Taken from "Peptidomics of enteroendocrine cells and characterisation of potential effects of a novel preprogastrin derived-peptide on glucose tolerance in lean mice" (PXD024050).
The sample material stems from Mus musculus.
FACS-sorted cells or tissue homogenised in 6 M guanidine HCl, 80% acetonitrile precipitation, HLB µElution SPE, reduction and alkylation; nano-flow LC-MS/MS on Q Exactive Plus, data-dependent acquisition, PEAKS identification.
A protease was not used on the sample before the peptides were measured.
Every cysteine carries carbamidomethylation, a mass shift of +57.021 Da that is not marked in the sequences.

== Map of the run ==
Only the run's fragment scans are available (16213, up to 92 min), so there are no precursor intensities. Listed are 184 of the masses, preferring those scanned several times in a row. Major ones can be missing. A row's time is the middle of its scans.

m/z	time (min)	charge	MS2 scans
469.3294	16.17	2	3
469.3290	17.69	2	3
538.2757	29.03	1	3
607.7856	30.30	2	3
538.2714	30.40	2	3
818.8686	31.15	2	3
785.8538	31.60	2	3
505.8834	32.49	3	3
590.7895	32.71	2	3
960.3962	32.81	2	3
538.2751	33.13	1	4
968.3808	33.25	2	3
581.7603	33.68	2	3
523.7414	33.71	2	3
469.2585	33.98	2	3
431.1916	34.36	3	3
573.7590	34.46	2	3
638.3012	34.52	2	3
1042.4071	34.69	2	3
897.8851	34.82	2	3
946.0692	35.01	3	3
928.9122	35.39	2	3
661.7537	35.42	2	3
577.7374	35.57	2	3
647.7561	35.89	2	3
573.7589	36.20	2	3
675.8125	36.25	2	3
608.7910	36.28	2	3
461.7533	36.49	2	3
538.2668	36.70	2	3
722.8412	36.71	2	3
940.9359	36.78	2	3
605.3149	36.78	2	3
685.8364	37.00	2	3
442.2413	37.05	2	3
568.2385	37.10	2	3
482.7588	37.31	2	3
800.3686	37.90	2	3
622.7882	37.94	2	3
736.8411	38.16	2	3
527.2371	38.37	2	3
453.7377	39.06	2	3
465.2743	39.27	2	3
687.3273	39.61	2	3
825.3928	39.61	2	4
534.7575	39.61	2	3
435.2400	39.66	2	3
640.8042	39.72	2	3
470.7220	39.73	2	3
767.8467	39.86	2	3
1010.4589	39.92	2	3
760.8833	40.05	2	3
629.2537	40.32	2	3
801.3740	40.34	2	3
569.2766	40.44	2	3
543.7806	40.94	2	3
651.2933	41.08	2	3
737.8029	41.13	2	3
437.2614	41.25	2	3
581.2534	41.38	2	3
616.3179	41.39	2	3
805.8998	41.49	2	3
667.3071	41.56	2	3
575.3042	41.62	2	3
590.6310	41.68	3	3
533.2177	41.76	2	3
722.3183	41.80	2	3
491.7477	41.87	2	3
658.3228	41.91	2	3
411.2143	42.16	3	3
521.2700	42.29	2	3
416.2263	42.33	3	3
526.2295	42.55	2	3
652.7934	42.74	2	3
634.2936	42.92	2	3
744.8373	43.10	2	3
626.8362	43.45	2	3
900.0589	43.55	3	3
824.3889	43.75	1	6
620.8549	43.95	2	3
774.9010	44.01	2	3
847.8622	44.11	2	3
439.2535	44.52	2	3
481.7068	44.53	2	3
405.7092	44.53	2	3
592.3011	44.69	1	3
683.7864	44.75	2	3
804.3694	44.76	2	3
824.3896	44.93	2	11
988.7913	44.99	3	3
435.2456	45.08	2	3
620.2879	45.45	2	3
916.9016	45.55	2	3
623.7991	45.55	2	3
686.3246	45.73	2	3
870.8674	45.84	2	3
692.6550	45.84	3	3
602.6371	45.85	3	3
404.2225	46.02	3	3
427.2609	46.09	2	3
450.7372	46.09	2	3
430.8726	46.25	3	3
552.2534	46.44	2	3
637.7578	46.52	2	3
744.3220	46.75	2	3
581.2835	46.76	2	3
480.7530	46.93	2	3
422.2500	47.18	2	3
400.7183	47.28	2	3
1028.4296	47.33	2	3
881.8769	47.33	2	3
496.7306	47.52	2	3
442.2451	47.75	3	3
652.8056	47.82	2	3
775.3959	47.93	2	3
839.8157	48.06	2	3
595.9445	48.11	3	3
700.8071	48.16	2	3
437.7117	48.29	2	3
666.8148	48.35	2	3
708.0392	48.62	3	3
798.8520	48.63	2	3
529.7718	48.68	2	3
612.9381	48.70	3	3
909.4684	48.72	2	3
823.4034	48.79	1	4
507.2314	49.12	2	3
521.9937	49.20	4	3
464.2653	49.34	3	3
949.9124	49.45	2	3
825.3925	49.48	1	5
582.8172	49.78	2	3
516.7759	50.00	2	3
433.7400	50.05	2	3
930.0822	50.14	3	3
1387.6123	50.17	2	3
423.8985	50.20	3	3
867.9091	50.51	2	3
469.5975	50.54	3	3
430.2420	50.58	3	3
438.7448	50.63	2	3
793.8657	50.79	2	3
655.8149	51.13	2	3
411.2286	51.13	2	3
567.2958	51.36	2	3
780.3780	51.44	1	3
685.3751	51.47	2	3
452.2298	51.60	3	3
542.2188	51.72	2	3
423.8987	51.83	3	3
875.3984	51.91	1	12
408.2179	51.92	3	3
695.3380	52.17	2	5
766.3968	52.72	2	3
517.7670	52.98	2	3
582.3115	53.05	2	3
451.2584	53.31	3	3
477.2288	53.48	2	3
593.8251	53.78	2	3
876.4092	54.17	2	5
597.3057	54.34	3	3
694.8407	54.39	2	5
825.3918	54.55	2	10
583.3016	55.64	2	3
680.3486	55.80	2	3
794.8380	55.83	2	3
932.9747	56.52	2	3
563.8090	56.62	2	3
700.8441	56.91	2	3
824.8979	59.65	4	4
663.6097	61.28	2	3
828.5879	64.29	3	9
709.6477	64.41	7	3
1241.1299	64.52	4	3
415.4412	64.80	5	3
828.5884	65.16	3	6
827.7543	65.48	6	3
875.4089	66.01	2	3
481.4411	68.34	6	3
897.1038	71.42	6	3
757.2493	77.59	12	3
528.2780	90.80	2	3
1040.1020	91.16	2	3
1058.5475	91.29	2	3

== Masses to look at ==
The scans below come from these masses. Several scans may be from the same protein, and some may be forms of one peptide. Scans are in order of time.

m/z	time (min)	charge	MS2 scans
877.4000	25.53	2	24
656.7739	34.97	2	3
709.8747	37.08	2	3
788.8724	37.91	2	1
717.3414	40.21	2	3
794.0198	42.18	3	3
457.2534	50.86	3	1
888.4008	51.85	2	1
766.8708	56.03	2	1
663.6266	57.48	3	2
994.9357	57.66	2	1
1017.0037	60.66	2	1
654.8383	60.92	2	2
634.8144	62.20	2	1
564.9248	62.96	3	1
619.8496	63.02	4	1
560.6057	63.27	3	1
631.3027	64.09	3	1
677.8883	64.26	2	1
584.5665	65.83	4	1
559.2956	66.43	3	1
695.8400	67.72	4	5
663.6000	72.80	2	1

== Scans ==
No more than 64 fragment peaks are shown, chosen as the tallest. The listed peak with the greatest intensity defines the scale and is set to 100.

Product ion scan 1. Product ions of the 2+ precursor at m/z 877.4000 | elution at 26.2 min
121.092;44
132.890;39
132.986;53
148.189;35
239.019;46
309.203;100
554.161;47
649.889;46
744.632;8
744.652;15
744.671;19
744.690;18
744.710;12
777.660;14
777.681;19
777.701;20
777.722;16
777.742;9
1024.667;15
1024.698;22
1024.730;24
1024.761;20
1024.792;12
Sequence: no confident match

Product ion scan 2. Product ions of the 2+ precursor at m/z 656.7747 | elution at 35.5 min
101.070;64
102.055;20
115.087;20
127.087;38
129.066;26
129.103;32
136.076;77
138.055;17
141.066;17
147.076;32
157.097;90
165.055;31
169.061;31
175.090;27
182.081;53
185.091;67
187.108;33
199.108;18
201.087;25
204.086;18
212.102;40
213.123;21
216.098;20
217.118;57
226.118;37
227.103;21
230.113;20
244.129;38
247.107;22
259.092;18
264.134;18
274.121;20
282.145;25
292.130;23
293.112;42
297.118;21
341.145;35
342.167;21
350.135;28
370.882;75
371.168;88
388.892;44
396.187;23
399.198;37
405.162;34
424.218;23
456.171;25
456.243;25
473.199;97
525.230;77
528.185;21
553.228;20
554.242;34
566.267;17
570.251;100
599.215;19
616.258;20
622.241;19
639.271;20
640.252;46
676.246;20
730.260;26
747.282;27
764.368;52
Sequence: AMANCQAAQGQY - 90%
Marked peaks: 101.070 (imm Q), 136.076 (imm Y), 175.090 (a2), 182.081 (y1), 274.121 (b3), 292.130 (y2-H2O), 293.112 (y2-NH3), 350.135 (y3-NH3), 566.267 (y5), 676.246 (b6), 730.260 (b7-NH3), 747.282 (b7)

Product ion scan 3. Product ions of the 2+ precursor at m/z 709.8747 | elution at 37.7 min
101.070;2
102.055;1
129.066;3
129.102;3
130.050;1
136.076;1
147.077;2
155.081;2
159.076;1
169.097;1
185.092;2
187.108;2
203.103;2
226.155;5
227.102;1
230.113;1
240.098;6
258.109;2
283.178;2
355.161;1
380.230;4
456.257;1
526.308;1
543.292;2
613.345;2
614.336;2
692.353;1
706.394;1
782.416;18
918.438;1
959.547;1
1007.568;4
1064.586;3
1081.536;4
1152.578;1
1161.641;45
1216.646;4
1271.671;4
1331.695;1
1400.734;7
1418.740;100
Sequence: [Acetyl]-SQPGPKPAASPRPS - 99%
Marked peaks: 101.070 (imm Q), 102.055 (a1), 130.050 (b1), 185.092 (y2-H2O), 203.103 (y2), 230.113 (a2), 240.098 (b2-H2O), 258.109 (b2), 283.178 (int GPK), 355.161 (b3), 380.230 (int PGPK), 456.257 (y4), 543.292 (y5), 782.416 (y8), 1007.568 (y10), 1064.586 (y11), 1161.641 (y12), 1216.646 (b12), 1418.740 (prec)

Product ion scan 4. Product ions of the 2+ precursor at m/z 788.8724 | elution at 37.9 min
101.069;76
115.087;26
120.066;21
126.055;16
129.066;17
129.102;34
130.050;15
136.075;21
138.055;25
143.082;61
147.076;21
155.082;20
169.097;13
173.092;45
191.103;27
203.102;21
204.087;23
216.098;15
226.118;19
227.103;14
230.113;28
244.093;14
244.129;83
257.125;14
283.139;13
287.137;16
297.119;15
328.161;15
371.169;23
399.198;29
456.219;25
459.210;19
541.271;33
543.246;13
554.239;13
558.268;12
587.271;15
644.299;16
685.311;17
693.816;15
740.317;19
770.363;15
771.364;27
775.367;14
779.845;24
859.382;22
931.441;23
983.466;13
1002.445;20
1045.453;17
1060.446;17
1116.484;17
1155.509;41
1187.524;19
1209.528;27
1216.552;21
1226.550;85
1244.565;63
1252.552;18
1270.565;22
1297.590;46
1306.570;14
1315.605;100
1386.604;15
Sequence: AAQGQYVHTGSSGAAAT - 99%
Marked peaks: 115.087 (a2), 120.066 (y1), 129.066 (int GA), 136.075 (imm Y), 143.082 (b2), 173.092 (y2-H2O), 191.103 (y2), 216.098 (int SGA), 244.129 (y3-H2O), 257.125 (int AQG), 287.137 (int SGAA), 328.161 (b4), 456.219 (b5), 685.311 (b15-NH3(2+)), 693.816 (b15(2+)), 859.382 (y10), 1226.550 (b13-H2O), 1244.565 (b13), 1297.590 (b14-H2O), 1315.605 (b14)

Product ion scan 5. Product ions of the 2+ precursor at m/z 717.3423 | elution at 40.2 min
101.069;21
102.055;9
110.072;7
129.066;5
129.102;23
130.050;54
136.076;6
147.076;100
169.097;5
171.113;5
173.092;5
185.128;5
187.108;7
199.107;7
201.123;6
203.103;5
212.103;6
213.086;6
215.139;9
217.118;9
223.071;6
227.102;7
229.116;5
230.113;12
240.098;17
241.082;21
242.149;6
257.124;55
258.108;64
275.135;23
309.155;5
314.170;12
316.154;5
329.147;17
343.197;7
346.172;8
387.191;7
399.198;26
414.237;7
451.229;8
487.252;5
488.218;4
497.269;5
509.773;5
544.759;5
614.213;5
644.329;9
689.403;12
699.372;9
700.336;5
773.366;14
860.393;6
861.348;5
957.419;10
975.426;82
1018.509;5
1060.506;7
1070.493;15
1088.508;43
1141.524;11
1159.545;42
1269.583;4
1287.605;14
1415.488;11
Sequence: KVDATEESDLAQQ - 99%
Marked peaks: 102.055 (imm E), 129.066 (y1-H2O), 130.050 (y1-NH3), 147.076 (y1), 173.092 (int AT), 185.128 (int LA), 201.123 (int DL-CO), 229.116 (int DL), 257.124 (y2-H2O), 258.108 (y2-NH3), 275.135 (y2), 329.147 (y3-NH3), 343.197 (b3), 346.172 (y3), 387.191 (b7(2+)), 414.237 (b4), 488.218 (b9(2+)), 497.269 (b5-H2O), 544.759 (b10(2+)), 644.329 (b6), 773.366 (b7), 860.393 (b8), 957.419 (b9-H2O), 975.426 (b9), 1070.493 (b10-H2O), 1088.508 (b10), 1159.545 (b11), 1287.605 (b12)

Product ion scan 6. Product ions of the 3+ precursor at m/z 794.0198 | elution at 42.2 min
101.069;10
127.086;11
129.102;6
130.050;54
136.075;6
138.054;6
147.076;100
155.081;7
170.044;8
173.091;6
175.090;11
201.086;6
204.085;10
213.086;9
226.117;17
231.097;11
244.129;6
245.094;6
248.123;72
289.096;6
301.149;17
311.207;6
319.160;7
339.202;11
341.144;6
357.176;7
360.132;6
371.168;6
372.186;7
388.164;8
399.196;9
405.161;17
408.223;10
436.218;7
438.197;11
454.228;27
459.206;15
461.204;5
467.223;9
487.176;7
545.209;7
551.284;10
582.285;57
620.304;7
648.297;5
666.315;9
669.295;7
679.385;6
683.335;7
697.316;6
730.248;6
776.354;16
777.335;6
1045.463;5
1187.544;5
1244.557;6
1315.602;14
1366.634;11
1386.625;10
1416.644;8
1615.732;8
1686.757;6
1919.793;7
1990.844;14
Sequence: AMANCQAAQGQYVHTGSSGAAATQ - 90%
Marked peaks: 101.069 (imm Q), 130.050 (y1-NH3), 136.075 (imm Y), 147.076 (y1), 155.081 (int AT-H2O), 173.091 (int AT), 175.090 (a2), 226.117 (int AAT-H2O), 231.097 (y2-NH3), 244.129 (int AAT), 248.123 (y2), 289.096 (int CQ), 301.149 (y3-H2O), 319.160 (y3), 360.132 (int CQA), 372.186 (y4-H2O), 388.164 (b4), 399.196 (int QAAQ), 1416.644 (y15-H2O), 1615.732 (y17-H2O), 1919.793 (b19), 1990.844 (b20)

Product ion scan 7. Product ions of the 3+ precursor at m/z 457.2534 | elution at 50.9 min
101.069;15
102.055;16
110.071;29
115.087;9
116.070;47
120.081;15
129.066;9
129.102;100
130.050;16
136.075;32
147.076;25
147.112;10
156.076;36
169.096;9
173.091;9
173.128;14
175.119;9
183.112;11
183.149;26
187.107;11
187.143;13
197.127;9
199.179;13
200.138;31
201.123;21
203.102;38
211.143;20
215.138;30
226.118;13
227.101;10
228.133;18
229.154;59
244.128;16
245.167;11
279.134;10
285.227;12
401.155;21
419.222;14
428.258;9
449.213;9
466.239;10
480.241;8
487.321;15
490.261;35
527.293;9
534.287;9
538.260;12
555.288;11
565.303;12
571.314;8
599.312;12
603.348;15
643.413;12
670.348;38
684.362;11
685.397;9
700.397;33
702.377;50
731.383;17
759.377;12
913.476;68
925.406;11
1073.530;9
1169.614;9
Sequence: KLDQGGAPLAGTNK - 90%
Marked peaks: 101.069 (imm Q), 129.102 (y1-H2O), 147.112 (y1), 173.091 (y3-NH3(2+)), 244.128 (y2-NH3), 419.222 (y4), 490.261 (y5), 571.314 (a6), 599.312 (b6), 603.348 (y6), 670.348 (b7), 700.397 (y7)

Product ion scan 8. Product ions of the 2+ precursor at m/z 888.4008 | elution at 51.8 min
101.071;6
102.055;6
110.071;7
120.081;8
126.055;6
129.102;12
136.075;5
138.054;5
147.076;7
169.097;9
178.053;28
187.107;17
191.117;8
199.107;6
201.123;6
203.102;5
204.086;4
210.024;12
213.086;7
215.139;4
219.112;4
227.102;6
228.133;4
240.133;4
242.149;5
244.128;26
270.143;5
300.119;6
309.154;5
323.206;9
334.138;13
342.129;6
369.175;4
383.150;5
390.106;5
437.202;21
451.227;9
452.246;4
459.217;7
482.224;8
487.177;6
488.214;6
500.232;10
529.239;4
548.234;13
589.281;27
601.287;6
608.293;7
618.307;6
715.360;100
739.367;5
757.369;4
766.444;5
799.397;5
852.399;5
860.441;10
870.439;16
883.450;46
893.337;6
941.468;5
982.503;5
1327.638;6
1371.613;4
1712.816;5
Sequence: AFDACNDVPAPPKESSA - 90%
Marked peaks: 102.055 (imm E), 120.081 (imm F), 191.117 (a2), 219.112 (b2), 323.206 (int PPK), 334.138 (b3), 390.106 (int CND), 452.246 (int PPKE), 601.287 (y6-NH3), 618.307 (y6), 715.360 (y7), 883.450 (y9), 893.337 (b8), 1371.613 (y13)

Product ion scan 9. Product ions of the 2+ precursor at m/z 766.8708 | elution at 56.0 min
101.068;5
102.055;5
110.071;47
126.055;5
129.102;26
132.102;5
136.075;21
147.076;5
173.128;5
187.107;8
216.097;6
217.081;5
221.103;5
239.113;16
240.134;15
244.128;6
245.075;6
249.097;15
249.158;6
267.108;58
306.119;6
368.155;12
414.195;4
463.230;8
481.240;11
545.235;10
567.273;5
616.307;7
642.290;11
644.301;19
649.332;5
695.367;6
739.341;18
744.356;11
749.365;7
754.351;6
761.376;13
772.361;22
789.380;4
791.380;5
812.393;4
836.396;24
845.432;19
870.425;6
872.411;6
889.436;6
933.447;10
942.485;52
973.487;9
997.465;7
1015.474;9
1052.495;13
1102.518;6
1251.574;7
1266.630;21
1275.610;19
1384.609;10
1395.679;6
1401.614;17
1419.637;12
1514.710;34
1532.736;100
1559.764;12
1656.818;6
Sequence: HETLYQKDSQGNL - 99%
Marked peaks: 102.055 (imm E), 110.071 (imm H), 132.102 (y1), 136.075 (imm Y), 216.097 (int SQ), 239.113 (a2), 244.128 (int KD), 249.097 (b2-H2O), 267.108 (b2), 368.155 (b3), 414.195 (y4-NH3), 463.230 (b4-H2O), 481.240 (b4), 616.307 (a5), 644.301 (b5), 744.356 (y7-NH3), 754.351 (b6-H2O), 761.376 (y7), 772.361 (b6), 872.411 (y8-NH3), 889.436 (y8), 997.465 (b8-H2O), 1015.474 (b8), 1052.495 (y9), 1102.518 (b9), 1266.630 (y11), 1384.609 (b12-NH3), 1395.679 (y12), 1532.736 (prec)

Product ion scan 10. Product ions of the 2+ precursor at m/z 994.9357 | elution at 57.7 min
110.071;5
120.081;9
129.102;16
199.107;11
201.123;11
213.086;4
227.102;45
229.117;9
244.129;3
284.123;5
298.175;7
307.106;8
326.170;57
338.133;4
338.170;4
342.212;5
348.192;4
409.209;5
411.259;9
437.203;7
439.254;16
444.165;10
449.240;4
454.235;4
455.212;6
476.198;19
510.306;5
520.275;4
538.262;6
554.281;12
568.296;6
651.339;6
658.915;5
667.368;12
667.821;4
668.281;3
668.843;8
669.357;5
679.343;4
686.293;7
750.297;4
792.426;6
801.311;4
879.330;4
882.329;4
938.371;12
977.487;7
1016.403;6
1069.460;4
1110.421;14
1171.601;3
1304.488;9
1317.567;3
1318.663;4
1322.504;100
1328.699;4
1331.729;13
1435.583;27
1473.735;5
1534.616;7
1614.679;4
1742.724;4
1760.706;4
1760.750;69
Sequence: VEPEVLPDGDHDLEHCQ - 99%
Marked peaks: 110.071 (imm H), 199.107 (int EP-CO), 201.123 (a2), 213.086 (int PD), 227.102 (int EP), 229.117 (b2), 298.175 (a3), 307.106 (y2), 326.170 (b3), 437.203 (b4-H2O), 439.254 (int PEVL), 444.165 (y3), 455.212 (b4), 554.281 (b5), 667.368 (b6), 668.281 (y5-H2O), 686.293 (y5), 801.311 (y6), 938.371 (y7), 1110.421 (y9), 1304.488 (y11-H2O), 1322.504 (y11), 1435.583 (y12), 1742.724 (y15-H2O), 1760.750 (y15)

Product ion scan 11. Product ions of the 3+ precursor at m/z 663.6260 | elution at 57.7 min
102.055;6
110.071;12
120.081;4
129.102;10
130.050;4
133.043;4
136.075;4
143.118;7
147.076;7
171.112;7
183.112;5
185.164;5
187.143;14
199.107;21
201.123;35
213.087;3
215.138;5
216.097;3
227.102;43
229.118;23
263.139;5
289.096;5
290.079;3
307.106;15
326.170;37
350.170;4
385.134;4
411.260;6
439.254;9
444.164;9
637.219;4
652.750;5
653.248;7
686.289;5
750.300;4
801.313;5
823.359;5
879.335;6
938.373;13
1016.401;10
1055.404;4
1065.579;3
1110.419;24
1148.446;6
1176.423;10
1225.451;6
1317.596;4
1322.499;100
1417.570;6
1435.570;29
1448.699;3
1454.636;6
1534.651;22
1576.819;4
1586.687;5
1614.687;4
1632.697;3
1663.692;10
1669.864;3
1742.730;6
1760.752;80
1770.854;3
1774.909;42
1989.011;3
Same neutral mass as scan 10, at another charge and at about the same time. Recurring here: that scan's y3, y5, y6, y7, y9, y11, y12 and y15.
Sequence: VEPEVLPDGDHDLEHCQ - 99%
Marked peaks: 102.055 (imm E), 110.071 (imm H), 130.050 (y1-NH3), 133.043 (imm C(cam)), 147.076 (y1), 199.107 (int EP-CO), 201.123 (a2), 213.087 (int PD), 227.102 (int EP), 229.118 (b2), 289.096 (y2-H2O), 290.079 (y2-NH3), 307.106 (y2), 326.170 (b3), 385.134 (int PDGD), 439.254 (int PEVL), 444.164 (y3), 637.219 (int PDGDHD), 652.750 (y11-H2O(2+)), 653.248 (y11-NH3(2+)), 686.289 (y5), 801.313 (y6), 938.373 (y7), 1110.419 (y9), 1225.451 (y10), 1322.499 (y11), 1417.570 (y12-H2O), 1435.570 (y12), 1534.651 (y13), 1663.692 (y14), 1742.730 (y15-H2O), 1760.752 (y15)

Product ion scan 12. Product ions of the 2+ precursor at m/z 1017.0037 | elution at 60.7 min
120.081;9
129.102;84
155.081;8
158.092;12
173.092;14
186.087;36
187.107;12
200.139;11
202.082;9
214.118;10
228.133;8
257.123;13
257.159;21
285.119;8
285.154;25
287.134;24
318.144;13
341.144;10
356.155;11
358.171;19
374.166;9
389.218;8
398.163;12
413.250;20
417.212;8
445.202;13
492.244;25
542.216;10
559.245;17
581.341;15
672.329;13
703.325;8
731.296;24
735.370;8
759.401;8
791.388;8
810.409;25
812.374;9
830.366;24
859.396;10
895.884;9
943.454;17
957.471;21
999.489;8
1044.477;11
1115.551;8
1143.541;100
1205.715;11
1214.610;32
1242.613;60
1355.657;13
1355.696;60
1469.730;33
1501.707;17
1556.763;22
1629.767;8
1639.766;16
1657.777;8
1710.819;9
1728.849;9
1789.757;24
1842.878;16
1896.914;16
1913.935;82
Sequence: VGGAKPAGGDFGEVLNSTANAT - 99%
Marked peaks: 120.081 (imm F), 129.102 (a2), 158.092 (int AN-CO), 173.092 (y2-H2O), 186.087 (int AN), 200.139 (int AK), 202.082 (int NS), 214.118 (b3), 228.133 (int LN), 257.123 (int ANA), 257.159 (a4), 285.154 (b4), 287.134 (y3-H2O), 358.171 (y4-H2O), 374.166 (int NSTA), 413.250 (b5), 581.341 (b7), 735.370 (b16(2+)), 791.388 (y8), 810.409 (b10), 957.471 (b11), 1115.551 (a13), 1143.541 (b13), 1214.610 (a14), 1242.613 (b14), 1355.696 (b15), 1469.730 (b16), 1556.763 (b17), 1710.819 (b19-H2O), 1728.849 (b19), 1842.878 (b20), 1896.914 (b21-NH3), 1913.935 (b21)

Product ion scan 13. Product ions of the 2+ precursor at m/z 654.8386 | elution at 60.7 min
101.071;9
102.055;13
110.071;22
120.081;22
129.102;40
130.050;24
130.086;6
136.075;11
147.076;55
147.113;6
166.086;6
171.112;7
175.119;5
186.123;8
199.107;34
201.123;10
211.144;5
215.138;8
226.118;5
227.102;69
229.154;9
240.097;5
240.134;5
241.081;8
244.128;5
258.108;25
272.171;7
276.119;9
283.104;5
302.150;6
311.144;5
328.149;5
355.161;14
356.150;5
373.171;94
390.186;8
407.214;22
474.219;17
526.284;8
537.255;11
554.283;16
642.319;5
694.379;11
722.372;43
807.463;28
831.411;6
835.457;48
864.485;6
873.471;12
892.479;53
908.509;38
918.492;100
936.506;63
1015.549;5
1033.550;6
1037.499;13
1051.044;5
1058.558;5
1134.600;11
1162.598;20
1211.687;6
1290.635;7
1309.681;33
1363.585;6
Sequence: [Acetyl]-AHRFPALTPEQ - 99%
Marked peaks: 101.071 (imm Q), 102.055 (imm E), 110.071 (imm H), 120.081 (imm F), 130.050 (y1-NH3), 147.076 (y1), 171.112 (int TP-CO), 199.107 (int TP), 215.138 (int LT), 227.102 (int PE), 258.108 (y2-H2O), 276.119 (y2), 328.149 (int TPE), 355.161 (y3-H2O), 373.171 (y3), 390.186 (b3-NH3), 407.214 (b3), 474.219 (y4), 526.284 (a4), 537.255 (b4-NH3), 554.283 (b4), 694.379 (a6), 722.372 (b6), 807.463 (a7), 835.457 (b7), 908.509 (a8), 918.492 (b8-H2O), 936.506 (b8), 1015.549 (b9-H2O), 1033.550 (b9), 1058.558 (y9), 1134.600 (a10), 1162.598 (b10)

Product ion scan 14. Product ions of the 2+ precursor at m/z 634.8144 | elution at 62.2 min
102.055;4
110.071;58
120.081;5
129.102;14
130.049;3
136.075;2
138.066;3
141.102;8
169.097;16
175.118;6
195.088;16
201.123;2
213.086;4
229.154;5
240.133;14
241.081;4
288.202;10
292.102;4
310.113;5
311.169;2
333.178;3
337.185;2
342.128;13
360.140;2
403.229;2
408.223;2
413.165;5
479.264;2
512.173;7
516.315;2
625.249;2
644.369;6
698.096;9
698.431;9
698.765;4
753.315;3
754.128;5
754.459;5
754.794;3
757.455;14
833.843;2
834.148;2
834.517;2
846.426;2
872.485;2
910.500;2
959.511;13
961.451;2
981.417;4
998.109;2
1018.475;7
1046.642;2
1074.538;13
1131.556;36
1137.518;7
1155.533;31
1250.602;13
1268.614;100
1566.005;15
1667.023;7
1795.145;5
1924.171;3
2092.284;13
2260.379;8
Sequence: HGDSDLQLDRI - 99%
Marked peaks: 110.071 (imm H), 195.088 (b2), 288.202 (y2), 292.102 (b3-H2O), 310.113 (b3), 403.229 (y3), 512.173 (b5), 516.315 (y4), 625.249 (b6), 644.369 (y5), 753.315 (b7), 757.455 (y6), 872.485 (y7), 959.511 (y8), 981.417 (b9), 1074.538 (y9), 1131.556 (y10), 1137.518 (b10), 1268.614 (prec)

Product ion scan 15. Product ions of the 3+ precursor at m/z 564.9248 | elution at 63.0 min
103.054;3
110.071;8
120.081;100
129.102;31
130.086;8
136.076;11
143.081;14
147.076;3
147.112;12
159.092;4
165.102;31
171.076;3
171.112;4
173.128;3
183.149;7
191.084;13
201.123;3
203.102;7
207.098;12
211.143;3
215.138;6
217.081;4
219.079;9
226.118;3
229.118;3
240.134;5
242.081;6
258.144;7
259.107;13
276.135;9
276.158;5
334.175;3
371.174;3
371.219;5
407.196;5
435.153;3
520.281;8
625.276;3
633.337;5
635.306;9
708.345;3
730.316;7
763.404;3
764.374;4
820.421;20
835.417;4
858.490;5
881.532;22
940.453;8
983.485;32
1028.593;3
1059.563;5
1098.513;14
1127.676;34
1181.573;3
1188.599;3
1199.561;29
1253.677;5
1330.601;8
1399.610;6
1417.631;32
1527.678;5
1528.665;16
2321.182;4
Sequence: FQSMTDYGKDLMEK - 99%
Marked peaks: 120.081 (imm F), 129.102 (y1-H2O), 130.086 (y1-NH3), 136.076 (imm Y), 147.112 (y1), 191.084 (int SM-CO), 201.123 (int DL-CO), 217.081 (int TD), 219.079 (int SM), 229.118 (int DL), 258.144 (y2-H2O), 259.107 (b2-NH3), 276.135 (b2), 276.158 (y2), 407.196 (y3), 435.153 (int SMTD), 520.281 (y4), 635.306 (y5), 763.404 (y6), 820.421 (y7), 983.485 (y8), 1098.513 (y9), 1199.561 (y10), 1330.601 (y11), 1399.610 (b12-H2O), 1527.678 (y13-H2O)

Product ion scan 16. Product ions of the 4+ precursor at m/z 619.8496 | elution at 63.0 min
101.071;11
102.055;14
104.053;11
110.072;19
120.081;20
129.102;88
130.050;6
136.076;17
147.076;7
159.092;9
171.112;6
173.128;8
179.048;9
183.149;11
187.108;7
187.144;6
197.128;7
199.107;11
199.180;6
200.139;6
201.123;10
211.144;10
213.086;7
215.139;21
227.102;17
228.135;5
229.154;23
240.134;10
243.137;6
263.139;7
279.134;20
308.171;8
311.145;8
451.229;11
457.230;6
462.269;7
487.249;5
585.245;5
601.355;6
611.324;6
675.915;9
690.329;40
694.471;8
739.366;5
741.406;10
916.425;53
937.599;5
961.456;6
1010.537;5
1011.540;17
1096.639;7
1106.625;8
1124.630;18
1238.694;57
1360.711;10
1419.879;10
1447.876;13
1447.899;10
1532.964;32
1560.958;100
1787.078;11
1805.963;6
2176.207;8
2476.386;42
Sequence: RLKPAKDKDGKPLLPEPEETSK - 60% or other - 40%
Marked peaks: 102.055 (imm E), 129.102 (y1-H2O), 487.249 (int KDKD), 611.324 (y11-H2O(2+)), 690.329 (y6), 694.471 (b6), 916.425 (y8), 937.599 (b8), 1238.694 (prec(2+)), 1419.879 (a13), 1447.876 (b13), 1532.964 (a14), 1560.958 (b14), 2476.386 (prec)

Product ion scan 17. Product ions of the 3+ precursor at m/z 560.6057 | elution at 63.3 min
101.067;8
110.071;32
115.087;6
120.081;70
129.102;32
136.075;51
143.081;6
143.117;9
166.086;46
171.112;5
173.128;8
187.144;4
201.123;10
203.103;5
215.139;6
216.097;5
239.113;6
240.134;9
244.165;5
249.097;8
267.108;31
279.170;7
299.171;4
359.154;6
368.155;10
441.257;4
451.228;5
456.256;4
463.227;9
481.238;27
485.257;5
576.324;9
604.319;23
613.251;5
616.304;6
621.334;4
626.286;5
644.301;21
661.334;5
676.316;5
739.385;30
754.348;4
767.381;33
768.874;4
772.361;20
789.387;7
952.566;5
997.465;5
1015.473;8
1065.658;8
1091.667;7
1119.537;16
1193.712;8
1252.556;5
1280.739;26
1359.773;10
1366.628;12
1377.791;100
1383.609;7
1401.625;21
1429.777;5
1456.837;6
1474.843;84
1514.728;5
Against scan 9, this peptide measures about 147.07 Da heavier. Shared peaks include scan 9's b2, b3, b4, b5, b6 and b8. Moved by the same mass: that scan's y1 to 279.170 (y2 here).
Sequence: HETLYQKDSQGNLF - 99%
Marked peaks: 110.071 (imm H), 120.081 (imm F), 136.075 (imm Y), 166.086 (y1), 187.144 (int TL-CO), 215.139 (int TL), 216.097 (int SQ), 239.113 (a2), 249.097 (b2-H2O), 267.108 (b2), 279.170 (y2), 368.155 (b3), 463.227 (b4-H2O), 481.238 (b4), 616.304 (a5), 626.286 (b5-H2O), 644.301 (b5), 754.348 (b6-H2O), 772.361 (b6), 997.465 (b8-H2O), 1015.473 (b8), 1383.609 (b12-H2O), 1401.625 (b12), 1514.728 (b13)

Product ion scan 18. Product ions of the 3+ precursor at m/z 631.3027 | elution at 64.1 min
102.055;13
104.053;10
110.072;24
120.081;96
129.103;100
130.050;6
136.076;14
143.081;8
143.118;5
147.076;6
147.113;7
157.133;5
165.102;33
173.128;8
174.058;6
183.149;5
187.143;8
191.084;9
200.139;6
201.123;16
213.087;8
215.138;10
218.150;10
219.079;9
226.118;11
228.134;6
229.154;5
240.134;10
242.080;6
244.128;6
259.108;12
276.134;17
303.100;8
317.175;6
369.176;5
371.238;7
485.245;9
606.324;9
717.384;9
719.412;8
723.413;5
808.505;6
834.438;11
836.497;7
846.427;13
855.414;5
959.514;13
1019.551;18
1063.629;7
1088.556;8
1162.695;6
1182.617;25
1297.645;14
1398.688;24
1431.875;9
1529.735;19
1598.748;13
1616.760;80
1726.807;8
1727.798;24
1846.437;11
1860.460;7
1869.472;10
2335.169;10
Compared with scan 15, the neutral mass is about 199.13 Da heavier. The peaks in common include scan 15's b2 and y1. Moved by the same mass: that scan's y3 to 606.324 (y5 here), y4 to 719.412 (y6 here), y5 to 834.438 (y7 here), y7 to 1019.551 (y9 here), y8 to 1182.617 (y10 here).
Sequence: FQSMTDYGKDLMEKAK - 99%
Marked peaks: 102.055 (imm E), 104.053 (imm M), 120.081 (imm F), 129.103 (y1-H2O), 136.076 (imm Y), 147.113 (y1), 191.084 (int SM-CO), 200.139 (y2-H2O), 201.123 (y2-NH3), 218.150 (y2), 219.079 (int SM), 244.128 (int KD), 259.108 (b2-NH3), 276.134 (b2), 606.324 (y5), 719.412 (y6), 834.438 (y7), 1019.551 (y9), 1182.617 (y10), 1297.645 (y11), 1398.688 (y12), 1529.735 (y13), 1598.748 (y14-H2O), 1616.760 (y14), 1726.807 (y15-H2O)

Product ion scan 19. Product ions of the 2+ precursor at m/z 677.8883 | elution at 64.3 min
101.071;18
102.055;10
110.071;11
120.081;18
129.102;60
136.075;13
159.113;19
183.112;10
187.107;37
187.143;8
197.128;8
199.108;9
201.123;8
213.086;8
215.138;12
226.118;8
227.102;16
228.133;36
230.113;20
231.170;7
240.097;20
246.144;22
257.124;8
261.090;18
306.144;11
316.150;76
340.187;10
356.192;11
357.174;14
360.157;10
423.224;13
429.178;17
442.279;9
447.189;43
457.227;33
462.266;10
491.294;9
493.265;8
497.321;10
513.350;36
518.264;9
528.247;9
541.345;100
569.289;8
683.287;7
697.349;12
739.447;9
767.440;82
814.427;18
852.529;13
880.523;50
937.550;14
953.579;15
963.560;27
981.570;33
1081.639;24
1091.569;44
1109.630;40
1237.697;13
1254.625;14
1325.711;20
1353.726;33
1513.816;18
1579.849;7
Sequence: RALTVPELTQQV - 99%
Marked peaks: 101.071 (imm Q), 102.055 (imm E), 228.133 (y2-H2O), 246.144 (y2), 340.187 (int PEL), 356.192 (y3-H2O), 357.174 (y3-NH3), 442.279 (b4), 491.294 (b9(2+)), 513.350 (a5), 541.345 (b5), 569.289 (int PELTQ), 697.349 (int PELTQQ), 739.447 (a7), 767.440 (b7), 814.427 (y7), 852.529 (a8), 880.523 (b8), 953.579 (a9), 963.560 (b9-H2O), 981.570 (b9), 1081.639 (a10), 1109.630 (b10), 1237.697 (b11)

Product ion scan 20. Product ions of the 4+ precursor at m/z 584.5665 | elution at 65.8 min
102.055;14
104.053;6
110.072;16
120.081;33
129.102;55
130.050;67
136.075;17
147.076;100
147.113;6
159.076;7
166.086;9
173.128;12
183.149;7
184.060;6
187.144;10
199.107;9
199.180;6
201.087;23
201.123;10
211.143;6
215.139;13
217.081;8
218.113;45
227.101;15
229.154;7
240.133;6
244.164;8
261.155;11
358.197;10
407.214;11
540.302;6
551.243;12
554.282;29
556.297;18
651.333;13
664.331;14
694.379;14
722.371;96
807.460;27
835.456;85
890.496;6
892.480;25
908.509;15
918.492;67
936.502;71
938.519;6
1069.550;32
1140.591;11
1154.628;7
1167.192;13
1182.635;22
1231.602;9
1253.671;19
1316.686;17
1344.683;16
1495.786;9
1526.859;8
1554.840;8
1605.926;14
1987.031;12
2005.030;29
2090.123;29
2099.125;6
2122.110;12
Relative to scan 13, this peptide measures about 1026.57 Da heavier. Recurring here: that scan's b3, b4, b6, b7, b8 and y1.
Sequence: [Acetyl]-AHRFPALTPEQKKELSEIAQ - 99%
Marked peaks: 102.055 (imm E), 110.072 (imm H), 120.081 (imm F), 130.050 (y1-NH3), 147.076 (y1), 173.128 (int LS-CO), 187.144 (int LT-CO), 199.107 (int TP), 201.087 (y2-NH3), 201.123 (int LS), 215.139 (int LT), 217.081 (int SE), 218.113 (y2), 227.101 (int PE), 407.214 (b3), 554.282 (b4), 651.333 (b5), 694.379 (a6), 722.371 (b6), 807.460 (a7), 835.456 (b7), 908.509 (a8), 918.492 (b8-H2O), 936.502 (b8), 1987.031 (b17-H2O), 2005.030 (b17)

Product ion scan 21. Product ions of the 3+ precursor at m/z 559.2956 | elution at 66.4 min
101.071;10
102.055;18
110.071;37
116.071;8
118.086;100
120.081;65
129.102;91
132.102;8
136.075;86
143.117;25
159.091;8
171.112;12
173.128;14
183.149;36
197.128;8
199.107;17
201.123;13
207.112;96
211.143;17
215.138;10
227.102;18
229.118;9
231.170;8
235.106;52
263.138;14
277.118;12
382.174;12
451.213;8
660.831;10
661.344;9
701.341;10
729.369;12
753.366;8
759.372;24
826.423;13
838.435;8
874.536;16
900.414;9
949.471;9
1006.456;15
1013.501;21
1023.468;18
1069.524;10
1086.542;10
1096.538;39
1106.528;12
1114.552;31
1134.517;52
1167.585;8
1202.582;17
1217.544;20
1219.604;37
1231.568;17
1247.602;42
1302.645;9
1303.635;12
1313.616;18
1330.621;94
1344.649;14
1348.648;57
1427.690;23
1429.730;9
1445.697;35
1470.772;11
Sequence: AYFEKTHEQLTPLV - 99%
Marked peaks: 101.071 (imm Q), 102.055 (imm E), 110.071 (imm H), 118.086 (y1), 120.081 (imm F), 136.075 (imm Y), 171.112 (int TP-CO), 183.149 (int PL-CO), 197.128 (int LT-H2O), 199.107 (int TP), 207.112 (a2), 211.143 (int PL), 215.138 (int LT), 231.170 (y2), 235.106 (b2), 277.118 (int FE), 382.174 (b3), 838.435 (prec(2+)), 1006.456 (b8), 1106.528 (a9), 1134.517 (b9), 1219.604 (a10), 1247.602 (b10), 1348.648 (b11), 1427.690 (b12-H2O), 1445.697 (b12)

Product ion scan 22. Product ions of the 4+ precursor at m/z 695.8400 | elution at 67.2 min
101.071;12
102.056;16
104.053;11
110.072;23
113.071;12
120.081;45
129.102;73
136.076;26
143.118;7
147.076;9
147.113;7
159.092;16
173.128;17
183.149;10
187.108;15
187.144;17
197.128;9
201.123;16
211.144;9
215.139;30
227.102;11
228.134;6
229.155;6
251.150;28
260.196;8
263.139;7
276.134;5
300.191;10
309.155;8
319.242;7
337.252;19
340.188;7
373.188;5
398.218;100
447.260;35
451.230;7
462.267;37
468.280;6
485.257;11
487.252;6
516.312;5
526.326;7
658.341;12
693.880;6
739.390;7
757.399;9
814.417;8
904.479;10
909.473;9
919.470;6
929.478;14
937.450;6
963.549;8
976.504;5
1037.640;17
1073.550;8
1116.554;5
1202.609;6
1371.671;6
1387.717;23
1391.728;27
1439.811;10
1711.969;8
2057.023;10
Sequence: unknown

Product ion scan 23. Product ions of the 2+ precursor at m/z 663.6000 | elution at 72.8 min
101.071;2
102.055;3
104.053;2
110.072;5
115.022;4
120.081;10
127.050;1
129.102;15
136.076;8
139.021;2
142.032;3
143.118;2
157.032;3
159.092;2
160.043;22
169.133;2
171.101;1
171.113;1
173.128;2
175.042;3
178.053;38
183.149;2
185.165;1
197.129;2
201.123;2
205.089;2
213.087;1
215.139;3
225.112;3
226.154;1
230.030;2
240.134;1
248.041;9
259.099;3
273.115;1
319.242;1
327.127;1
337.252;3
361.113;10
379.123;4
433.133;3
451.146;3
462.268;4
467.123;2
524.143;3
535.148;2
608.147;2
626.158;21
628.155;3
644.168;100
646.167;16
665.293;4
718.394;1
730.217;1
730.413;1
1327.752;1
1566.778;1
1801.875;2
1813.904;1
Sequence: not identified

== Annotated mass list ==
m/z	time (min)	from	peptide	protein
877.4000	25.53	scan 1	not assigned	-
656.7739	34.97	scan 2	AMANCQAAQGQY	Aldob
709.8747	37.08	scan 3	[Acetyl]-SQPGPKPAASPRPS	Cast
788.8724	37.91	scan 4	AAQGQYVHTGSSGAAAT	Aldob
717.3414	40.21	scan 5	KVDATEESDLAQQ	P4hb
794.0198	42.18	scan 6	AMANCQAAQGQYVHTGSSGAAATQ	Aldob
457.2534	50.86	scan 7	KLDQGGAPLAGTNK	Aldob
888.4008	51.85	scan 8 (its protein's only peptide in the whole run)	AFDACNDVPAPPKESSA	Safb (or a close relative) (rests on one peptide)
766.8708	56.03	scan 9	HETLYQKDSQGNL	Aldob
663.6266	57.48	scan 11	VEPEVLPDGDHDLEHCQ	Aldob
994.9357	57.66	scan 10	VEPEVLPDGDHDLEHCQ	Aldob
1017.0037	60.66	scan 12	VGGAKPAGGDFGEVLNSTANAT	Tpd52
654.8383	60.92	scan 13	[Acetyl]-AHRFPALTPEQ	Aldob
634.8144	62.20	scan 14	HGDSDLQLDRI	Tubb5
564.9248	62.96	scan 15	FQSMTDYGKDLMEK	Apoa2
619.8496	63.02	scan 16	RLKPAKDKDGKPLLPEPEETSK (uncertain)	Cast, if the peptide is right
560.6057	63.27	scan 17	HETLYQKDSQGNLF	Aldob
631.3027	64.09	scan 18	FQSMTDYGKDLMEKAK	Apoa2
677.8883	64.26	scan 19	RALTVPELTQQV	Tubb5
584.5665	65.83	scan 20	[Acetyl]-AHRFPALTPEQKKELSEIAQ	Aldob
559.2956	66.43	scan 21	AYFEKTHEQLTPLV	Apoa2
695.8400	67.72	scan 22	not assigned	-
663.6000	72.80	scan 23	not assigned	-

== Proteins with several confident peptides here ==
- Scans 2, 4, 6, 7, 9, 10, 11, 13, 17 and 20: 9 peptides of Fructose-bisphosphate aldolase B (Aldob, Q91Y97). These scans cover residues 2-21, 81-94, 108-121, 187-203 and 332-355 of its 364 residues.
- Scans 14 and 19: 2 peptides of Tubulin beta-5 chain (Tubb5, P99024). These scans cover residues 37-47 and 282-293 of its 444 residues.
- Scans 15, 18 and 21: 3 peptides of Apolipoprotein A-II (Apoa2, P09813). These scans cover residues 38-53 and 63-76 of its 102 residues.